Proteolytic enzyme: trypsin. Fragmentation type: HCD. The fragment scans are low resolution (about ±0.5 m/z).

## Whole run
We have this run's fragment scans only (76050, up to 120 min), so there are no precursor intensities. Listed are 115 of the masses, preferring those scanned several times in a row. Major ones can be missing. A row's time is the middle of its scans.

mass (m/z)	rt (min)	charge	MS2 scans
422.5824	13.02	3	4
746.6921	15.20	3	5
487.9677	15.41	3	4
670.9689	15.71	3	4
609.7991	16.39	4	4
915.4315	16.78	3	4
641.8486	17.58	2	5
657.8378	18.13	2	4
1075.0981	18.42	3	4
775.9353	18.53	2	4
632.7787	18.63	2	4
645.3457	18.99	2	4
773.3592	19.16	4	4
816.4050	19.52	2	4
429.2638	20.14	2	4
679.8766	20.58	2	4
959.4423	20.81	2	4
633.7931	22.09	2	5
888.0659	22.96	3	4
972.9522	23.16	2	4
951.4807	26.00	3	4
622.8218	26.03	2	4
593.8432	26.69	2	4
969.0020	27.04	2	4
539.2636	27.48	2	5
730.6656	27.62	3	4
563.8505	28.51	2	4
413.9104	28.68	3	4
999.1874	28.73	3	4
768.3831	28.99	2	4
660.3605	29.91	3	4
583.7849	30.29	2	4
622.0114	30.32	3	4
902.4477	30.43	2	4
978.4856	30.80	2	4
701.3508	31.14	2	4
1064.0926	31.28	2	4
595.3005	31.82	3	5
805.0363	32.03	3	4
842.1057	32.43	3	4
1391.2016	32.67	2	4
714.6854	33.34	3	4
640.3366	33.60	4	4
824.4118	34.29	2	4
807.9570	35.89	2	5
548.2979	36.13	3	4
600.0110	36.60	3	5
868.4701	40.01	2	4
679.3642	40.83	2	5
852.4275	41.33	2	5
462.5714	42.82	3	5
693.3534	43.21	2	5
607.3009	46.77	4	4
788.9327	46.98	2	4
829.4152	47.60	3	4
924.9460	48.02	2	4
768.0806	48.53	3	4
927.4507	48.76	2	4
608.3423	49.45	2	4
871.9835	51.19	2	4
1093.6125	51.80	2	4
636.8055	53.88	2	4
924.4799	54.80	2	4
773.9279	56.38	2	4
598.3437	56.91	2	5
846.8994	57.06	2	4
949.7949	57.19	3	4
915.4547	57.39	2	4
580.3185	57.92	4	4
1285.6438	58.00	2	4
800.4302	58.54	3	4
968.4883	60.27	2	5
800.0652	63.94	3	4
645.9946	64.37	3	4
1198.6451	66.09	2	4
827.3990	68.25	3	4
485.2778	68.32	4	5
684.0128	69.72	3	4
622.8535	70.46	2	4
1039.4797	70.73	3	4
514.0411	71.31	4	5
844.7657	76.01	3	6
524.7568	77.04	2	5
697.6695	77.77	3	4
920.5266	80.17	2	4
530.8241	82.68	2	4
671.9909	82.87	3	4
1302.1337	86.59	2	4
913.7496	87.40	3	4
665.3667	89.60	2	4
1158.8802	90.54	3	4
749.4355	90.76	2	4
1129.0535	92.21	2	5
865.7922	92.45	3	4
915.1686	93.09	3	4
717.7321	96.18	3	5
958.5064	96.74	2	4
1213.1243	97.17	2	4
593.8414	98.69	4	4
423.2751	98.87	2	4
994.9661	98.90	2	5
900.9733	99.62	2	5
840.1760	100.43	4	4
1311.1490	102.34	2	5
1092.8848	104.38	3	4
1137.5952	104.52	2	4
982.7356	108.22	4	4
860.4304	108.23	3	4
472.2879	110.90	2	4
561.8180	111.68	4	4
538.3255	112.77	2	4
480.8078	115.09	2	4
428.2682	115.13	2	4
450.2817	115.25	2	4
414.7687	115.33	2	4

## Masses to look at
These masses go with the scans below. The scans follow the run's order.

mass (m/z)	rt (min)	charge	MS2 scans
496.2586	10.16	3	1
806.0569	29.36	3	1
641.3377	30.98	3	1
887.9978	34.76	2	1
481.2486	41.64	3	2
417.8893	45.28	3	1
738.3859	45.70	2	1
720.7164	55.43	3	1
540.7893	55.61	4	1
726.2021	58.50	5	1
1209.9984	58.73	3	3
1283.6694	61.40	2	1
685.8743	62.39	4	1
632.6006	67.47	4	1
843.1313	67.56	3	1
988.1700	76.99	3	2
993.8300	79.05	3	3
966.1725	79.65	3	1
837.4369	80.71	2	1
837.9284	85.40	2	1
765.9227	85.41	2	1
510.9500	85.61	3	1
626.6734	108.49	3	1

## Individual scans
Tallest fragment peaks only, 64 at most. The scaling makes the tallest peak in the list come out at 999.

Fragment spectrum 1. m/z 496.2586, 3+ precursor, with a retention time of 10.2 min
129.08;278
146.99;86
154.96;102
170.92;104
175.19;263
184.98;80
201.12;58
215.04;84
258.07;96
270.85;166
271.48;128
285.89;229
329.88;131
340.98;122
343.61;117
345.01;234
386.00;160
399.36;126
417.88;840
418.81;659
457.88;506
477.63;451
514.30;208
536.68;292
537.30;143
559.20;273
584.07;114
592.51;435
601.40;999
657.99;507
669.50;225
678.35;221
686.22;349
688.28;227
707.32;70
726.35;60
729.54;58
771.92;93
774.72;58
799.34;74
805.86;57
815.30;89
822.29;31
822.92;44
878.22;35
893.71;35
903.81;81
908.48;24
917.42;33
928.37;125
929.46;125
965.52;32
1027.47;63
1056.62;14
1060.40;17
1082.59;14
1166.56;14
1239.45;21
Assignment: DGIERDLEQQKR - firm
Annotated peaks:
154.96: b(2)-H2O
175.19: y(1)
258.07: a(3)
285.89: b(3) or b(5)^2
343.61: b(6)^2
457.88: y(11)^3
536.68: y(8)^2
559.20: y(4)
592.51: b(10)^2 or y(9)-H2O^2
601.40: y(9)^2
657.99: y(10)^2
686.22: b(6) or y(11)^2
688.28: y(5)
799.34: b(7)
928.37: b(8)
1056.62: b(9)
1166.56: b(10)-H2O

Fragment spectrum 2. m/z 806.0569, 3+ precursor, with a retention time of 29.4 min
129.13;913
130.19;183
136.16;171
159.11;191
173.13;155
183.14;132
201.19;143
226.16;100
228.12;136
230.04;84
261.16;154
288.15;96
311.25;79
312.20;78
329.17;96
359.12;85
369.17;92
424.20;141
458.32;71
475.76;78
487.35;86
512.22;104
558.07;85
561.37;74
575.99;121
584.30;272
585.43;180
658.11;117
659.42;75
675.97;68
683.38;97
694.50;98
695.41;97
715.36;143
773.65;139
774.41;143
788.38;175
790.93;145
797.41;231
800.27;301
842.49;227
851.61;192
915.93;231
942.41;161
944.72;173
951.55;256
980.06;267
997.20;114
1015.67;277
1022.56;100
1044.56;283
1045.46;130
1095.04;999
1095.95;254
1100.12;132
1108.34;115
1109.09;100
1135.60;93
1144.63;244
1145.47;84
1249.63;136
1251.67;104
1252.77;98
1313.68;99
Assignment: KVTWAASLGDRSENADYQYNK - firm
Annotated peaks:
129.13: y(1)-H2O
136.16: imm. Y
159.11: imm. W
228.12: b(2)
261.16: y(2)
311.25: b(3)-H2O
329.17: b(3) or b(6)^2
424.20: y(3)
487.35: a(4)
694.50: y(11)^2
715.36: y(5)
800.27: prec-H2O^3
842.49: b(16)-H2O^2
851.61: b(16)^2
915.93: y(16)^2
951.55: y(17)^2
997.20: b(18)^2
1015.67: y(8)
1044.56: y(18)^2
1095.04: y(19)^2
1135.60: b(20)^2 or y(20)-H2O^2
1144.63: y(9) or y(20)^2

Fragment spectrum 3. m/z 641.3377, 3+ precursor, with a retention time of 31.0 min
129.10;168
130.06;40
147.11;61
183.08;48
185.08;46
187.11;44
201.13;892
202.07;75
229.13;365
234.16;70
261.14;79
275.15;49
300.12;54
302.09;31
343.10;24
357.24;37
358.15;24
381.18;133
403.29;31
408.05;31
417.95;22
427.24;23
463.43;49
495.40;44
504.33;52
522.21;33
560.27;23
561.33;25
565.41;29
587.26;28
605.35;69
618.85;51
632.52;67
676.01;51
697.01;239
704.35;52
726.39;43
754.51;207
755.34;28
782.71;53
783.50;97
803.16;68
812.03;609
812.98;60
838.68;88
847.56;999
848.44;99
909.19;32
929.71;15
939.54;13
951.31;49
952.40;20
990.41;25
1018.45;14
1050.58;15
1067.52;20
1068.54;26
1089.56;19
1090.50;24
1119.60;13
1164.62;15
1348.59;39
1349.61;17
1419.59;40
Assignment: DLAN(deam)DGYRAIQVTTGAKK - good; alternatively DLANDGYRAIQ(deam)VTTGAKK - speculative
The fragments leave the site open.
Annotated peaks for the leading candidate:
129.10: y(1)-H2O
147.11: y(1)
201.13: a(2)
229.13: b(2)
275.15: y(2)
300.12: b(3)
403.29: y(4)
504.33: y(5)
587.26: b(6)
605.35: y(6)
697.01: y(13)^2
704.35: y(7)
754.51: y(14)^2
812.03: y(15)^2
838.68: y(16)-H2O^2
847.56: y(16)^2
1090.50: b(10)

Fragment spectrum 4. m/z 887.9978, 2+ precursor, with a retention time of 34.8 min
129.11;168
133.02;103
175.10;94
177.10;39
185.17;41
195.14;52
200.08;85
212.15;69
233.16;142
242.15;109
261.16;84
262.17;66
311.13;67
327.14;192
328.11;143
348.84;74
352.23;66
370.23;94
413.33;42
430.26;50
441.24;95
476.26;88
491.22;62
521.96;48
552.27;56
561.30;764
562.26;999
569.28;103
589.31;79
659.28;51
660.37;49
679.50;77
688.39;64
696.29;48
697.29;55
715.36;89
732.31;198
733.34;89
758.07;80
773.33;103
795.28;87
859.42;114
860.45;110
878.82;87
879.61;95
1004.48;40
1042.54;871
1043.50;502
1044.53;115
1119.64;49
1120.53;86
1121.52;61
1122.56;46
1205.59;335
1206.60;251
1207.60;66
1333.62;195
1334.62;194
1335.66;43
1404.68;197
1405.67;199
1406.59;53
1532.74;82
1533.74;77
Assignment: not identified

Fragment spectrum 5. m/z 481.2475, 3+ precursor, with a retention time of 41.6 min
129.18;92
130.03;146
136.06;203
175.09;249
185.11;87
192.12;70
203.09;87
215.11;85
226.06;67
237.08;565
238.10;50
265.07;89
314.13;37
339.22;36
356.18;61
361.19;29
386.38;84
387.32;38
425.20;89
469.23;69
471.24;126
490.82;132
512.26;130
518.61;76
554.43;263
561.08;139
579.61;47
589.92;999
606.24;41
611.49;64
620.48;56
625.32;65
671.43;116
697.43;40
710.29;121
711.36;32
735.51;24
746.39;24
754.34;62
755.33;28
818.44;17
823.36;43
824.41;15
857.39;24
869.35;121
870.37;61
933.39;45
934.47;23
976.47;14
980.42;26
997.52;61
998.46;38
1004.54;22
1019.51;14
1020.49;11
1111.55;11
Assignment: TTELQDELSHLR - firm
Annotated peaks:
175.09: y(1)
185.11: b(2)-H2O
203.09: b(2)
314.13: b(3)-H2O
425.20: y(3)
512.26: y(4)
620.48: y(10)^2
625.32: y(5)
754.34: y(6)
755.33: y(6) 13C
869.35: y(7)
870.37: y(7) 13C
980.42: y(8)-NH3
997.52: y(8)
998.46: y(8) 13C

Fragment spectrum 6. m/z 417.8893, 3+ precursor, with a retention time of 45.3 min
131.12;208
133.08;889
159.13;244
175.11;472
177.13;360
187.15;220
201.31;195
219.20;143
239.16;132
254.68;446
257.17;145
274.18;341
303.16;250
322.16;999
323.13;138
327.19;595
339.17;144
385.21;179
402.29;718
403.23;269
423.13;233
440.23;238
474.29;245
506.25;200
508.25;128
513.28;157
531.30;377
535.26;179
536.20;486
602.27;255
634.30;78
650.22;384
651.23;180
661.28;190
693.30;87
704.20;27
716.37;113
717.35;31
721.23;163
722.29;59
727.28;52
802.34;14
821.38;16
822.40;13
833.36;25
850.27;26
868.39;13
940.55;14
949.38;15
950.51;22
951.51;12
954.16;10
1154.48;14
Assignment: WSVTQNLTFR - firm
Annotated peaks:
159.13: imm. W
175.11: y(1)
187.15: b(3)^2
274.18: b(2)
322.16: y(2)
423.13: y(3)
440.23: y(7)^2
474.29: b(4)
536.20: y(4)
602.27: b(5)
650.22: y(5)
651.23: y(5) 13C
716.37: b(6)
717.35: b(6) 13C

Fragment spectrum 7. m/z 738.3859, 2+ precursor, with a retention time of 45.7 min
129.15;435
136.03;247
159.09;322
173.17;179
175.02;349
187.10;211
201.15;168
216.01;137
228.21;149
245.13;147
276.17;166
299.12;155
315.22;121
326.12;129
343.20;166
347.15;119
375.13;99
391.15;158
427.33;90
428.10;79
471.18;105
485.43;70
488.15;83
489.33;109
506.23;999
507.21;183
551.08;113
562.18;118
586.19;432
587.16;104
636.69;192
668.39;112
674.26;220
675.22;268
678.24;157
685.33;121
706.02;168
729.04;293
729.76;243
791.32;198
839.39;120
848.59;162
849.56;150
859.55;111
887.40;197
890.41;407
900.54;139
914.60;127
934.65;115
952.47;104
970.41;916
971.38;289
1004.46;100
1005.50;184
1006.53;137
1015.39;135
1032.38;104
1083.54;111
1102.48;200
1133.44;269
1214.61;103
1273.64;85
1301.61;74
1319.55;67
Assignment: SVRQDVLGDLMSR - firm
Annotated peaks:
159.09: a(2)
175.02: y(1)
187.10: b(2)
315.22: a(3)
326.12: b(3)-NH3
343.20: b(3)
375.13: y(3)-H2O
471.18: b(4)
488.15: y(4)-H2O
506.23: y(4)
507.21: y(4) 13C
586.19: b(5)
587.16: b(5) 13C
678.24: y(6)
685.33: b(6)
791.32: y(7)
890.41: y(8)
952.47: b(9)-H2O
970.41: b(9)
971.38: b(9) 13C
1005.50: y(9)
1006.53: y(9) 13C
1083.54: b(10)
1133.44: y(10)
1214.61: b(11)
1273.64: a(12)
1301.61: b(12)

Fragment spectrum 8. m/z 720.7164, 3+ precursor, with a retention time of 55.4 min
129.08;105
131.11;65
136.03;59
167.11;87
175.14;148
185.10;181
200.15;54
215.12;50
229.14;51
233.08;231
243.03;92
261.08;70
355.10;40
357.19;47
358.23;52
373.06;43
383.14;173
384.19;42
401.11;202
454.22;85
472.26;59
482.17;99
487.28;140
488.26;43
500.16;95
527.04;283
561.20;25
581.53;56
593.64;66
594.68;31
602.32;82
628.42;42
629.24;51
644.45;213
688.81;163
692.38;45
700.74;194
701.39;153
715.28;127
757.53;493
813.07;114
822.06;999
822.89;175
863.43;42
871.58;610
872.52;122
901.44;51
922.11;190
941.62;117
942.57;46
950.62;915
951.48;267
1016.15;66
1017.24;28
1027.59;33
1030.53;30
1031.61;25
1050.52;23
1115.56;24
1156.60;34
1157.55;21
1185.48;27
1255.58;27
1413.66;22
Assignment: EMGTVELLTREGEIDIAKR - firm
Annotated peaks:
175.14: y(1)
233.08: a(2)
243.03: b(2)-H2O
261.08: b(2)
357.19: y(3)-NH3
358.23: y(6)^2
401.11: b(4)-H2O
487.28: y(4)
488.26: y(4) 13C
500.16: b(5)-H2O
581.53: y(15)^3
602.32: y(5)
629.24: b(6)-H2O
644.45: y(11)^2
700.74: y(12)^2
715.28: y(6)
757.53: y(13)^2
813.07: y(14)-H2O^2
822.06: y(14)^2
871.58: y(15)^2
901.44: y(8)
922.11: y(16)^2
941.62: y(17)-H2O^2
950.62: y(17)^2
1016.15: y(18)^2
1030.53: y(9)
1031.61: y(9) 13C

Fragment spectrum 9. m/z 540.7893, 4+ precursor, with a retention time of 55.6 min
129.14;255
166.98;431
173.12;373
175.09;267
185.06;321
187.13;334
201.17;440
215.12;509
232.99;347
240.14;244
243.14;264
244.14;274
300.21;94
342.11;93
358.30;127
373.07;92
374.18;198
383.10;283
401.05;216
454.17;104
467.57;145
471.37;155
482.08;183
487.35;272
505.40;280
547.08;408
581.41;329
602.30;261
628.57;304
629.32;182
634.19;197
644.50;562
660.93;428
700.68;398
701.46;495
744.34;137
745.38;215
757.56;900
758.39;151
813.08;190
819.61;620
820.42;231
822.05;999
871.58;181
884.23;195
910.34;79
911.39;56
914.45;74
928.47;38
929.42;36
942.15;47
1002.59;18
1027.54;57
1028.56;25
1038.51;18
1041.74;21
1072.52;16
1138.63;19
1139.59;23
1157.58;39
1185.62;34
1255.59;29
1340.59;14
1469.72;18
Same neutral mass as scan 8, in a different charge state and at about the same time. The peaks in common include scan 8's y(5), y(6)^2, y(11)^2, y(12)^2, y(13)^2, y(14)^2, y(15)^2 and y(15)^3.
Assignment: EMGTVELLTREGEIDIAKR - firm
Annotated peaks:
175.09: y(1)
232.99: a(2)
243.14: b(2)-H2O
244.14: y(4)^2
300.21: b(3)-H2O
358.30: y(6)^2
374.18: y(3)
401.05: b(4)-H2O
467.57: y(12)^3
487.35: y(4)
505.40: y(13)^3
581.41: y(15)^3
602.30: y(5)
629.32: b(6)-H2O
634.19: y(17)^3
644.50: y(11)^2
700.68: y(12)^2
757.56: y(13)^2
813.08: y(14)-H2O^2
822.05: y(14)^2
871.58: y(15)^2

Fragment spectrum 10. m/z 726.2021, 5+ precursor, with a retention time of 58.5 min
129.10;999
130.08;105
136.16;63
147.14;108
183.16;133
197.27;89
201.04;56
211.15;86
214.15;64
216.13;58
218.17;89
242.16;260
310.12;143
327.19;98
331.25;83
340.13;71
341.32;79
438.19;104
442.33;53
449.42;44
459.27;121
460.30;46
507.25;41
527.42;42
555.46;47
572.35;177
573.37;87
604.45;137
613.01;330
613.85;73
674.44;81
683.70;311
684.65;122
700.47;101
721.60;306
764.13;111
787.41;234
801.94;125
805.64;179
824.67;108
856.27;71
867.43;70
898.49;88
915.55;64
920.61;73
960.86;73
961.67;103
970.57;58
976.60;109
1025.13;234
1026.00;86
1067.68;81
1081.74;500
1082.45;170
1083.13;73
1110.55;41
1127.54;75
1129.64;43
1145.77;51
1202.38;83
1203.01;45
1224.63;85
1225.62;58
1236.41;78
Assignment: LKPLELTQTHWVTLHNIHQLPPDQSQIQLAK - firm
Annotated peaks:
129.10: y(1)-H2O
147.14: y(1)
201.04: y(2)-NH3
214.15: a(2)
218.17: y(2)
242.16: b(2)
331.25: y(3)
442.33: y(4)-NH3
459.27: y(4)
460.30: y(4) 13C
572.35: y(5)
573.37: y(5) 13C
613.01: y(11)^2
674.44: b(11)^2
700.47: y(6)
721.60: b(18)^3
764.13: b(19)^3
787.41: y(7)
801.94: y(14)^2 or b(20)^3
898.49: y(8)-NH3
976.60: b(25)^3
1081.74: b(18)^2
1110.55: y(10)-NH3
1127.54: y(10)
1145.77: b(19)^2
1202.38: b(20)^2
1224.63: y(11)
1225.62: y(11) 13C

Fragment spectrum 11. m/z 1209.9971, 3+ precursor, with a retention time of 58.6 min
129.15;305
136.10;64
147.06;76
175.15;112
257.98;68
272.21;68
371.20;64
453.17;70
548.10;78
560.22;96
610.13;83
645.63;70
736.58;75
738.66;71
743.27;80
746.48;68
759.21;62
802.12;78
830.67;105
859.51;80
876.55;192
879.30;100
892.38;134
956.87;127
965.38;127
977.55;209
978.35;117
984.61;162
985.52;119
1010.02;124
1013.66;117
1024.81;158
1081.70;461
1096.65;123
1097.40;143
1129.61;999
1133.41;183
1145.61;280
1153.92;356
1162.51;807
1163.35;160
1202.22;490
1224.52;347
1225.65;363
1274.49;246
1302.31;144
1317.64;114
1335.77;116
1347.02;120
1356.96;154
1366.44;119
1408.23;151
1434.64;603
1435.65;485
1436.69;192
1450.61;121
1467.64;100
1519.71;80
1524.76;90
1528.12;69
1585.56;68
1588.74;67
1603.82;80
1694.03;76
Assignment: LKPLELTQTHWVTLHNIHQLPPDQSQIQ(deam)LAK - speculative; alternatively LKPLELTQTHWVTLHNIHQLPPDQSQ(deam)IQLAK - speculative; alternatively LKPLELTQTHWVTLHNIHQLPPDQ(deam)SQIQLAK - speculative
The fragments leave the site open.
Annotated peaks for the leading candidate:
129.15: y(1)-H2O
147.06: y(1)
802.12: b(20)^3
956.87: b(16)^2
984.61: y(17)^2
1024.81: b(9)
1081.70: b(18)^2
1097.40: y(28)^3
1129.61: y(29)^3
1145.61: b(19)^2
1202.22: b(20)^2
1225.65: y(11)
1356.96: b(23)^2
1408.23: y(24)-H2O^2
1467.64: y(25)^2
1524.76: y(26)^2
1528.12: b(26)^2
1588.74: y(27)^2
1603.82: y(14)
1694.03: y(29)^2

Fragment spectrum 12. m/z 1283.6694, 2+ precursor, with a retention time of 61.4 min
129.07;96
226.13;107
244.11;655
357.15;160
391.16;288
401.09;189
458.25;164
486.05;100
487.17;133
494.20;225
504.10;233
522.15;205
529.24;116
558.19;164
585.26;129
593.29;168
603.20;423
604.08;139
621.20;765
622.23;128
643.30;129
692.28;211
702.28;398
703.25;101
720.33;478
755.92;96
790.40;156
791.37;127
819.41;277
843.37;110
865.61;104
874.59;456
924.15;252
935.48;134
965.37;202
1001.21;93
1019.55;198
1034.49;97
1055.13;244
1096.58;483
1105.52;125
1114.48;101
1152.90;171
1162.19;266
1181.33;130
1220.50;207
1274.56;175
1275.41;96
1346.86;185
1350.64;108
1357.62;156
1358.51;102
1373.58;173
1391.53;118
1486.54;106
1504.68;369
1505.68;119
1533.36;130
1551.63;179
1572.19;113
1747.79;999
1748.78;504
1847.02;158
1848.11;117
Assignment: GYTSLVVVPVGHHSVEDFNATLPK - firm
Annotated peaks:
129.07: y(1)-H2O
226.13: y(2)-H2O
244.11: y(2)
357.15: y(3)
391.16: b(4)-H2O
458.25: y(4)
494.20: a(5)
504.10: b(5)-H2O
522.15: b(5)
529.24: y(5)
593.29: a(6)
603.20: b(6)-H2O
604.08: b(6)-H2O 13C
621.20: b(6)
622.23: b(6) 13C
643.30: y(6)
692.28: a(7)
702.28: b(7)-H2O
703.25: b(7)-H2O 13C
720.33: b(7)
790.40: y(7)
819.41: b(8)
874.59: y(16)^2
924.15: y(17)^2
1019.55: b(19)^2
1034.49: y(9)
1055.13: b(20)^2
1096.58: b(21)-H2O^2
1105.52: b(21)^2
1162.19: b(22)^2
1220.50: y(11)
1274.56: prec-H2O^2
1357.62: y(12)
1358.51: y(12) 13C
1551.63: y(14)
1747.79: y(16)
1748.78: y(16) 13C

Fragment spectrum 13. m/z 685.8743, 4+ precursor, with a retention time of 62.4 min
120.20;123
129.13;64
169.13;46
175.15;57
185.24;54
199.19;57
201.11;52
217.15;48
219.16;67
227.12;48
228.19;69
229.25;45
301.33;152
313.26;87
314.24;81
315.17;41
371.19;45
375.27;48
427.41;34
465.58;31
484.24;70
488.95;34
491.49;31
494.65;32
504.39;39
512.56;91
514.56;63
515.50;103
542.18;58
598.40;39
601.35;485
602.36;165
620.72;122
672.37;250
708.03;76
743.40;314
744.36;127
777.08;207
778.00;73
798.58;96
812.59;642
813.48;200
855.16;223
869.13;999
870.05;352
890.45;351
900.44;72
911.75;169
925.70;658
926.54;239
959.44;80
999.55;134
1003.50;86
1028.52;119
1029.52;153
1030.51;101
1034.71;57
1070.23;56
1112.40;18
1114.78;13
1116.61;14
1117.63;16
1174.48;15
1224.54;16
Assignment: RRQALVEQMQPGSAALIFAAPEVTR with an M+1 precursor - firm
Annotated peaks:
120.20: imm. F
129.13: a(1)
175.15: y(1)
301.33: y(5)^2
313.26: b(2)
375.27: y(3)
427.41: b(7)^2
491.49: b(8)^2
504.39: y(4)
601.35: y(5)
602.36: y(5) 13C
620.72: b(10)^2 or y(12)-H2O^2
672.37: y(6)
743.40: y(7)
744.36: y(7) 13C
777.08: b(14)^2
812.59: b(15)^2
869.13: b(16)^2
890.45: y(8)
925.70: b(17)^2
1003.50: y(9)
1034.71: b(19)^2
1070.23: b(20)^2
1116.61: y(10)

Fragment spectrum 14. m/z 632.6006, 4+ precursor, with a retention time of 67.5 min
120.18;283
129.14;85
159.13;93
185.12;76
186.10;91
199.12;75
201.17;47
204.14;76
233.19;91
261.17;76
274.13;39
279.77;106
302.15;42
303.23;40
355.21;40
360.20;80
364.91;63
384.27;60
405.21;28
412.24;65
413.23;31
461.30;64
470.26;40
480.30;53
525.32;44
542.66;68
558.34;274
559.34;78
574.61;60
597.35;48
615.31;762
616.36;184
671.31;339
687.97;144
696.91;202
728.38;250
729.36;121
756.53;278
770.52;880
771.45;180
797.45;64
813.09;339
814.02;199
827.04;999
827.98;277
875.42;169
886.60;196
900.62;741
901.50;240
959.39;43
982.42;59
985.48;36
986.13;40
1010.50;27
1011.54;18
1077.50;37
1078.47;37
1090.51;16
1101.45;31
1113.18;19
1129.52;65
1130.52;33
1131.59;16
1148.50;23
Assignment: SRAGLADPNRPIGSFLFLGPTGVGK - firm
Annotated peaks:
120.18: imm. F
129.14: y(1)-H2O
186.10: y(2)-H2O
204.14: y(2)
279.77: y(6)^2
355.21: b(4)-NH3
360.20: y(4)
461.30: y(5)
558.34: y(6)
559.34: y(6) 13C
597.35: y(7)-H2O
615.31: y(7)
616.36: y(7) 13C
671.31: b(7)
687.97: b(14)-H2O^2 or y(14)-H2O^2
696.91: y(14)^2 or b(14)^2
728.38: y(8)
729.36: y(8) 13C
770.52: b(15)^2
827.04: b(16)^2
875.42: y(9)
900.62: b(17)^2
985.48: b(19)^2
1010.50: a(10)

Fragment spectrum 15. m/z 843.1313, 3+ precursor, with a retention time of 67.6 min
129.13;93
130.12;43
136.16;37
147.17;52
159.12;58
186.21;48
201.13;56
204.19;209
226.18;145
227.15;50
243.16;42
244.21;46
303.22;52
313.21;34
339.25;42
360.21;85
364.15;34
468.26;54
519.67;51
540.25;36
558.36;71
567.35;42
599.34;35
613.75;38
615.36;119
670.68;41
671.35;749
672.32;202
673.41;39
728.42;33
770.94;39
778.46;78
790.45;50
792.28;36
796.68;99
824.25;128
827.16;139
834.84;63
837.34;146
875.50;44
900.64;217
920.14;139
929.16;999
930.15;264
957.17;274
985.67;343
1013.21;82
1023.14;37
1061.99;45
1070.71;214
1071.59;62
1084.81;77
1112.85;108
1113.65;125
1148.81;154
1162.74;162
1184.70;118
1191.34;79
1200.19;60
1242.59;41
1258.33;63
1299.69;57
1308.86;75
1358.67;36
Same neutral mass as scan 14, at another charge and at about the same time. The peaks in common include scan 14's b(17)^2, b(19)^2, y(2), y(4), y(6), y(7), y(8) and y(9).
Assignment: SRAGLADPNRPIGSFLFLGPTGVGK - firm
Annotated peaks:
129.13: y(1)-H2O
147.17: y(1)
186.21: y(2)-H2O
204.19: y(2)
226.18: b(2)-H2O
243.16: b(5)^2
244.21: b(2)
303.22: y(3)
360.21: y(4)
468.26: b(5)-NH3
540.25: y(6)-H2O
558.36: y(6)
615.36: y(7)
671.35: b(7)
672.32: b(7) 13C
728.42: y(8)
827.16: b(16)^2
837.34: prec-H2O^3
875.50: y(9)
900.64: b(17)^2
920.14: y(18)-H2O^2
929.16: y(18)^2
957.17: b(18)^2
985.67: b(19)^2
1013.21: y(20)-H2O^2
1084.81: b(21)^2
1112.85: b(22)^2
1162.74: b(23)^2
1191.34: b(24)^2

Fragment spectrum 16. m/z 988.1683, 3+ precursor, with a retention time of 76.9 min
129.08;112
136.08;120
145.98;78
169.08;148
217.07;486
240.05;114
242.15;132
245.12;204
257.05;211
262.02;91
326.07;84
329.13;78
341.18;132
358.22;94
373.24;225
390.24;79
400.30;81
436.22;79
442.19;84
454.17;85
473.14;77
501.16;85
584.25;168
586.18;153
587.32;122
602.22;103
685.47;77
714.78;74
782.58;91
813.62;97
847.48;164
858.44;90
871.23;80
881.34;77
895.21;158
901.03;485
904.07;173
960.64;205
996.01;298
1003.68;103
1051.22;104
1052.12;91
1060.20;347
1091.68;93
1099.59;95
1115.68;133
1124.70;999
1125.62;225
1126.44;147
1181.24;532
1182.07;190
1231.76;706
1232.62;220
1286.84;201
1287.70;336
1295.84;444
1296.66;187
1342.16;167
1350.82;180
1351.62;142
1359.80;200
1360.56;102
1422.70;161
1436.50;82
Assignment: MLQQTIEQALLEQGRITEKTNQNFE - firm
Annotated peaks:
217.07: a(2)
245.12: b(2)
373.24: b(3)
473.14: a(4)
501.16: b(4)
584.25: b(5)-H2O
602.22: b(5)
847.48: y(14)^2
901.03: y(23)-H2O^3
904.07: y(15)^2
960.64: y(16)^2
996.01: y(17)^2
1051.22: y(18)-H2O^2
1060.20: y(18)^2
1115.68: y(19)-H2O^2
1124.70: y(19)^2
1181.24: y(20)^2
1231.76: y(21)^2
1286.84: y(22)-H2O^2
1295.84: y(22)^2
1350.82: y(23)-H2O^2
1359.80: y(23)^2

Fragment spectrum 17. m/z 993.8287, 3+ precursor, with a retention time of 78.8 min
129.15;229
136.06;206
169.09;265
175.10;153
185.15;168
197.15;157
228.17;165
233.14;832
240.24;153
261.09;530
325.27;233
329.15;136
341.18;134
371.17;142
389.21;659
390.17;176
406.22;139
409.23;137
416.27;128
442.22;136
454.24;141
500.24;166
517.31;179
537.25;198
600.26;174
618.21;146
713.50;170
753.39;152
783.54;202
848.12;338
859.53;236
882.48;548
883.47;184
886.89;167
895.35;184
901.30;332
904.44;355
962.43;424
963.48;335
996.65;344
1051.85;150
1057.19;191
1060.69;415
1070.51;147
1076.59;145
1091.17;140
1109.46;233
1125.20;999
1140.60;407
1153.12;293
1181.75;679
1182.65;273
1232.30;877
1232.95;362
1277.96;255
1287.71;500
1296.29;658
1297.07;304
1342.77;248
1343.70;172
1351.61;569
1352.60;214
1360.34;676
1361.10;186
Relative to scan 16, this peptide measures about 16.98 Da heavier. The peaks in common include scan 16's y(15)^2, y(18)^2, y(19)^2 and y(22)^2.
Assignment: M(ox)LQQTIEQALLEQGRITEKTN(deam)QNFE - fair; alternatively M(ox)LQQTIEQALLEQ(deam)GRITEKTNQNFE - speculative; alternatively M(ox)LQQTIEQALLEQGRITEKTNQ(deam)NFE - speculative
The fragments leave the site open.
Annotated peaks for the leading candidate:
233.14: a(2)
261.09: b(2)
371.17: b(3)-H2O
389.21: b(3)
390.17: b(3) 13C
409.23: y(3)
500.24: b(4)-NH3
517.31: b(4)
537.25: y(4)
600.26: b(5)-H2O
618.21: b(5)
713.50: b(6)-H2O
753.39: y(6)
783.54: y(13)^2
848.12: y(14)^2
904.44: y(15)^2
996.65: y(17)^2
1060.69: y(18)^2
1125.20: y(19)^2
1181.75: y(20)^2
1232.30: y(21)^2
1296.29: y(22)^2
1360.34: y(23)^2

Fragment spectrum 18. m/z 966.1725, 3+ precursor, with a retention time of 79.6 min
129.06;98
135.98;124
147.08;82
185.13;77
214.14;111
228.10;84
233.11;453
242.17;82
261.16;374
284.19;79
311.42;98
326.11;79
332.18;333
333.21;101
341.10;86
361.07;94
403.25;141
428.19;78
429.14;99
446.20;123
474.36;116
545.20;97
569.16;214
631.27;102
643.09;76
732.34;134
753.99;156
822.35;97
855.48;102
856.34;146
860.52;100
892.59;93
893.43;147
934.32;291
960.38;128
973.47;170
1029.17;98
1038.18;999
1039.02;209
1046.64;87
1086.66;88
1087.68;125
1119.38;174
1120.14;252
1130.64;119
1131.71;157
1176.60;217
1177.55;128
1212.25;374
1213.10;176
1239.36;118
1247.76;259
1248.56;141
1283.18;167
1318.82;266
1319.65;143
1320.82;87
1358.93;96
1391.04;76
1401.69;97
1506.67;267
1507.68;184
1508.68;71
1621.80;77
Assignment: FIAAAANYPENIDPWHILQTGGKEIK - firm
Annotated peaks:
129.06: y(1)-H2O
135.98: imm. Y
147.08: y(1)
233.11: a(2)
242.17: y(2)-H2O
261.16: b(2)
332.18: b(3)
403.25: b(4)
474.36: b(5)
545.20: b(6)
631.27: y(6)
732.34: y(7)
753.99: y(13)^2
822.35: b(8)
860.52: y(8)
960.38: prec-H2O^3
973.47: y(9)
1029.17: y(18)-H2O^2
1038.18: y(18)^2
1086.66: y(10)
1119.38: y(19)^2
1176.60: y(20)^2
1212.25: y(21)^2
1247.76: y(22)^2
1283.18: y(23)^2
1318.82: y(24)^2
1621.80: y(14)

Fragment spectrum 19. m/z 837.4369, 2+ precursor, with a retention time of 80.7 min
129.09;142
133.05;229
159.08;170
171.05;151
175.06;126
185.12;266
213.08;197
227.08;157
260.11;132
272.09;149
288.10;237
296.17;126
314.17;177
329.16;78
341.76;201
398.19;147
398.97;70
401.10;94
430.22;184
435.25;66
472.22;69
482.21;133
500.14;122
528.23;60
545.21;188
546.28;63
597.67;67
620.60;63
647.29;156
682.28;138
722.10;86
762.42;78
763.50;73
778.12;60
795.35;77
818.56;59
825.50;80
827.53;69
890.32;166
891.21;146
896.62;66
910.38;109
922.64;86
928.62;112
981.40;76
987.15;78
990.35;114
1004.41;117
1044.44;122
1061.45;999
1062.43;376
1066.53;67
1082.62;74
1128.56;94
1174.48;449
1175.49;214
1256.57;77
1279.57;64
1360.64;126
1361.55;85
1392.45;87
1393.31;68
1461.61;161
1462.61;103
Assignment: VITWIGNGADVLMER - firm
Annotated peaks:
159.08: imm. W
175.06: y(1)
185.12: a(2)
213.08: b(2)
296.17: b(3)-H2O
314.17: b(3)
435.25: y(3)
472.22: a(4)
482.21: b(4)-H2O
500.14: b(4)
647.29: y(5)
762.42: y(6)
890.32: y(8)
1004.41: y(9)
1044.44: y(10)-NH3
1061.45: y(10)
1062.43: y(10) 13C
1174.48: y(11)
1175.49: y(11) 13C
1360.64: y(12)
1361.55: y(12) 13C
1461.61: y(13)
1462.61: y(13) 13C

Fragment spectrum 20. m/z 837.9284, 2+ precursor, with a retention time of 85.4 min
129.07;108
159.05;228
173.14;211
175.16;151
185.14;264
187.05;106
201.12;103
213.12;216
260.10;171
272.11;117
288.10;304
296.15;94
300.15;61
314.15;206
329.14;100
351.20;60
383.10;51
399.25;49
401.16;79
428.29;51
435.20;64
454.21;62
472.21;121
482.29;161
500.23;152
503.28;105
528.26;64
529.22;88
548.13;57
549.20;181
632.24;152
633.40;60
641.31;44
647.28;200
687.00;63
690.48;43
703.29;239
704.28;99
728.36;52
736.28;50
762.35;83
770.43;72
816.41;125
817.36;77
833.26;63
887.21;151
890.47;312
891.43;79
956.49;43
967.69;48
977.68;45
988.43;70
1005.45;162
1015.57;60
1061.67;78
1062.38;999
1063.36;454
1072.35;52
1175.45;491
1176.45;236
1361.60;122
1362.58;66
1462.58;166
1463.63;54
Against scan 19, the neutral mass is about 0.98 Da heavier. The peaks in common include scan 19's b(2), b(3), b(4), y(1), y(3), y(5), y(6) and y(8).
Assignment: VITWIGN(deam)GADVLMER - good
Annotated peaks:
159.05: imm. W
175.16: y(1)
185.14: a(2)
213.12: b(2)
296.15: b(3)-H2O
314.15: b(3)
435.20: y(3)
472.21: a(4)
482.29: b(4)-H2O
500.23: b(4)
503.28: y(9)^2
548.13: y(4)
647.28: y(5)
762.35: y(6)
816.41: y(7)-NH3
817.36: y(7)-NH3 13C
833.26: y(7)
890.47: y(8)
891.43: y(8) 13C
988.43: y(9)-NH3
1005.45: y(9)
1062.38: y(10)
1063.36: y(10) 13C
1175.45: y(11)
1176.45: y(11) 13C
1361.60: y(12)
1362.58: y(12) 13C
1462.58: y(13)
1463.63: y(13) 13C

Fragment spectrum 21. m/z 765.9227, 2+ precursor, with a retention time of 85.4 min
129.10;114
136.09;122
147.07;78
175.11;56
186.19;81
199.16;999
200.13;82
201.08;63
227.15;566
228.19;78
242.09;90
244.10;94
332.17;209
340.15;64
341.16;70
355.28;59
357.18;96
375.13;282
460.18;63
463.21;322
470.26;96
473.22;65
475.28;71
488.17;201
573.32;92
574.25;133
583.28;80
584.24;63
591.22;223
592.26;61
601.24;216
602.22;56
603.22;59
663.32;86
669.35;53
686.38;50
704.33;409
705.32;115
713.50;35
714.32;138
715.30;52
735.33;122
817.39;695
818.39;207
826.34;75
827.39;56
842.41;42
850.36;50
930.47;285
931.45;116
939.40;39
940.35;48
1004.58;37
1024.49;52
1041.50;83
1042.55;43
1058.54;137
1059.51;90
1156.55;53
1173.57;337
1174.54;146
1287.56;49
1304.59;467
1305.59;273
Assignment: LIMDQIILQMGQK - firm
Annotated peaks:
129.10: y(1)-H2O
147.07: y(1)
199.16: a(2)
227.15: b(2)
332.17: y(3)
340.15: b(3)-H2O
341.16: b(3)-NH3
463.21: y(4)
473.22: b(4)
573.32: a(5) or y(5)-H2O
574.25: y(5)-NH3
583.28: b(5)-H2O
591.22: y(5)
592.26: y(5) 13C
601.24: b(5)
602.22: b(5) 13C
704.33: y(6)
705.32: y(6) 13C
714.32: b(6)
715.30: b(6) 13C
817.39: y(7)
818.39: y(7) 13C
827.39: b(7)
930.47: y(8)
931.45: y(8) 13C
940.35: b(8)
1041.50: y(9)-NH3
1042.55: y(9)-NH3 13C
1058.54: y(9)
1059.51: y(9) 13C
1156.55: y(10)-NH3
1173.57: y(10)
1174.54: y(10) 13C
1287.56: y(11)-NH3
1304.59: y(11)
1305.59: y(11) 13C

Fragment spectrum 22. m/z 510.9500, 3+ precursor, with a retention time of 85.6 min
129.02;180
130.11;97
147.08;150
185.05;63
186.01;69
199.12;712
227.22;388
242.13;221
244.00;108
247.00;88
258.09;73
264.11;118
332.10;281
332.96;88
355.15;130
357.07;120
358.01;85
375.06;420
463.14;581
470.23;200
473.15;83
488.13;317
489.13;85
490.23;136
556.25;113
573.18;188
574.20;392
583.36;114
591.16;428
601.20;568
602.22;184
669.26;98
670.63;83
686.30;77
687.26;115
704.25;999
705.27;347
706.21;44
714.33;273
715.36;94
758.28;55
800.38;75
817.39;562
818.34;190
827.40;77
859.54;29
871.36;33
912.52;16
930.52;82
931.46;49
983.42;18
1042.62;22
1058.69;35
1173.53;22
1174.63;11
The same neutral mass as scan 21, in a different charge state and at about the same time. Recurring here: scan 21's y(3), y(4), y(5), y(6), y(7), y(8), y(9) and y(10).
Assignment: LIMDQIILQMGQK - firm
Annotated peaks:
129.02: y(1)-H2O
147.08: y(1)
199.12: a(2)
227.22: b(2)
258.09: y(2)-NH3
332.10: y(3)
463.14: y(4)
473.15: b(4)
573.18: y(5)-H2O or a(5)
574.20: y(5)-NH3
591.16: y(5)
601.20: b(5)
602.22: b(5) 13C
687.26: y(6)-NH3
704.25: y(6)
705.27: y(6) 13C
714.33: b(6)
715.36: b(6) 13C
800.38: y(7)-NH3
817.39: y(7)
818.34: y(7) 13C
827.40: b(7)
930.52: y(8)
931.46: y(8) 13C
1058.69: y(9)
1173.53: y(10)
1174.63: y(10) 13C

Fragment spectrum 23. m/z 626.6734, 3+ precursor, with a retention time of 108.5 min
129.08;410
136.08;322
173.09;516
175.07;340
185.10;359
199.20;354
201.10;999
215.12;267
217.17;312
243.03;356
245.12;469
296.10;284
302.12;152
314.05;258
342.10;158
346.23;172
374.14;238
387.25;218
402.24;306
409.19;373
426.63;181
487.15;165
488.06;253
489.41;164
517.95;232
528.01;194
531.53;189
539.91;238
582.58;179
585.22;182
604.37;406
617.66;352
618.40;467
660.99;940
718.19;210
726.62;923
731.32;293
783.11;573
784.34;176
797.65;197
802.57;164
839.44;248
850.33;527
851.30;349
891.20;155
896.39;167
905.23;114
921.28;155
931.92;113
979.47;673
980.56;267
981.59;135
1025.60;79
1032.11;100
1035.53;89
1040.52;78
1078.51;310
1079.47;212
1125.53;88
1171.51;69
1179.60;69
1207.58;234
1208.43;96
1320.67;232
Assignment: EAIIMLEVEGYVEVRK - firm
Annotated peaks:
129.08: y(1)-H2O
136.08: imm. Y
173.09: a(2)
201.10: b(2)
296.10: b(3)-H2O
314.05: b(3)
402.24: y(3)
409.19: b(4)-H2O
539.91: y(9)^2
604.37: y(10)^2
660.99: y(11)^2
726.62: y(12)^2
783.11: y(13)^2
839.44: y(14)^2
850.33: y(7)
851.30: y(7) 13C
979.47: y(8)
980.56: y(8) 13C
1078.51: y(9)
1079.47: y(9) 13C
1207.58: y(10)
1208.43: y(10) 13C
1320.67: y(11)

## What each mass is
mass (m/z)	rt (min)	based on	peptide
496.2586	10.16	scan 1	DGIERDLEQQKR
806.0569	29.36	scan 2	KVTWAASLGDRSENADYQYNK
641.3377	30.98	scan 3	DLAN(deam)DGYRAIQVTTGAKK (site uncertain)
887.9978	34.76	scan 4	unknown
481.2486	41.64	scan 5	TTELQDELSHLR
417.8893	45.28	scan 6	WSVTQNLTFR
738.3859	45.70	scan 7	SVRQDVLGDLMSR
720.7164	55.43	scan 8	EMGTVELLTREGEIDIAKR
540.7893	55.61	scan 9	EMGTVELLTREGEIDIAKR
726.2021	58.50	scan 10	LKPLELTQTHWVTLHNIHQLPPDQSQIQLAK
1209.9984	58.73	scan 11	LKPLELTQTHWVTLHNIHQLPPDQSQIQ(deam)LAK (only a guess)
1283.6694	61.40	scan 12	GYTSLVVVPVGHHSVEDFNATLPK
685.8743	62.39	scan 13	RRQALVEQMQPGSAALIFAAPEVTR with an M+1 precursor
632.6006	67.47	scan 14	SRAGLADPNRPIGSFLFLGPTGVGK
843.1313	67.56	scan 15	SRAGLADPNRPIGSFLFLGPTGVGK
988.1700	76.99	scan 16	MLQQTIEQALLEQGRITEKTNQNFE
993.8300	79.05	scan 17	M(ox)LQQTIEQALLEQGRITEKTN(deam)QNFE (site uncertain)
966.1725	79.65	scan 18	FIAAAANYPENIDPWHILQTGGKEIK
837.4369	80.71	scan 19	VITWIGNGADVLMER
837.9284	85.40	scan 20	VITWIGN(deam)GADVLMER
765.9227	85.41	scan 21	LIMDQIILQMGQK
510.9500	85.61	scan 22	LIMDQIILQMGQK
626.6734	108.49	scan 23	EAIIMLEVEGYVEVRK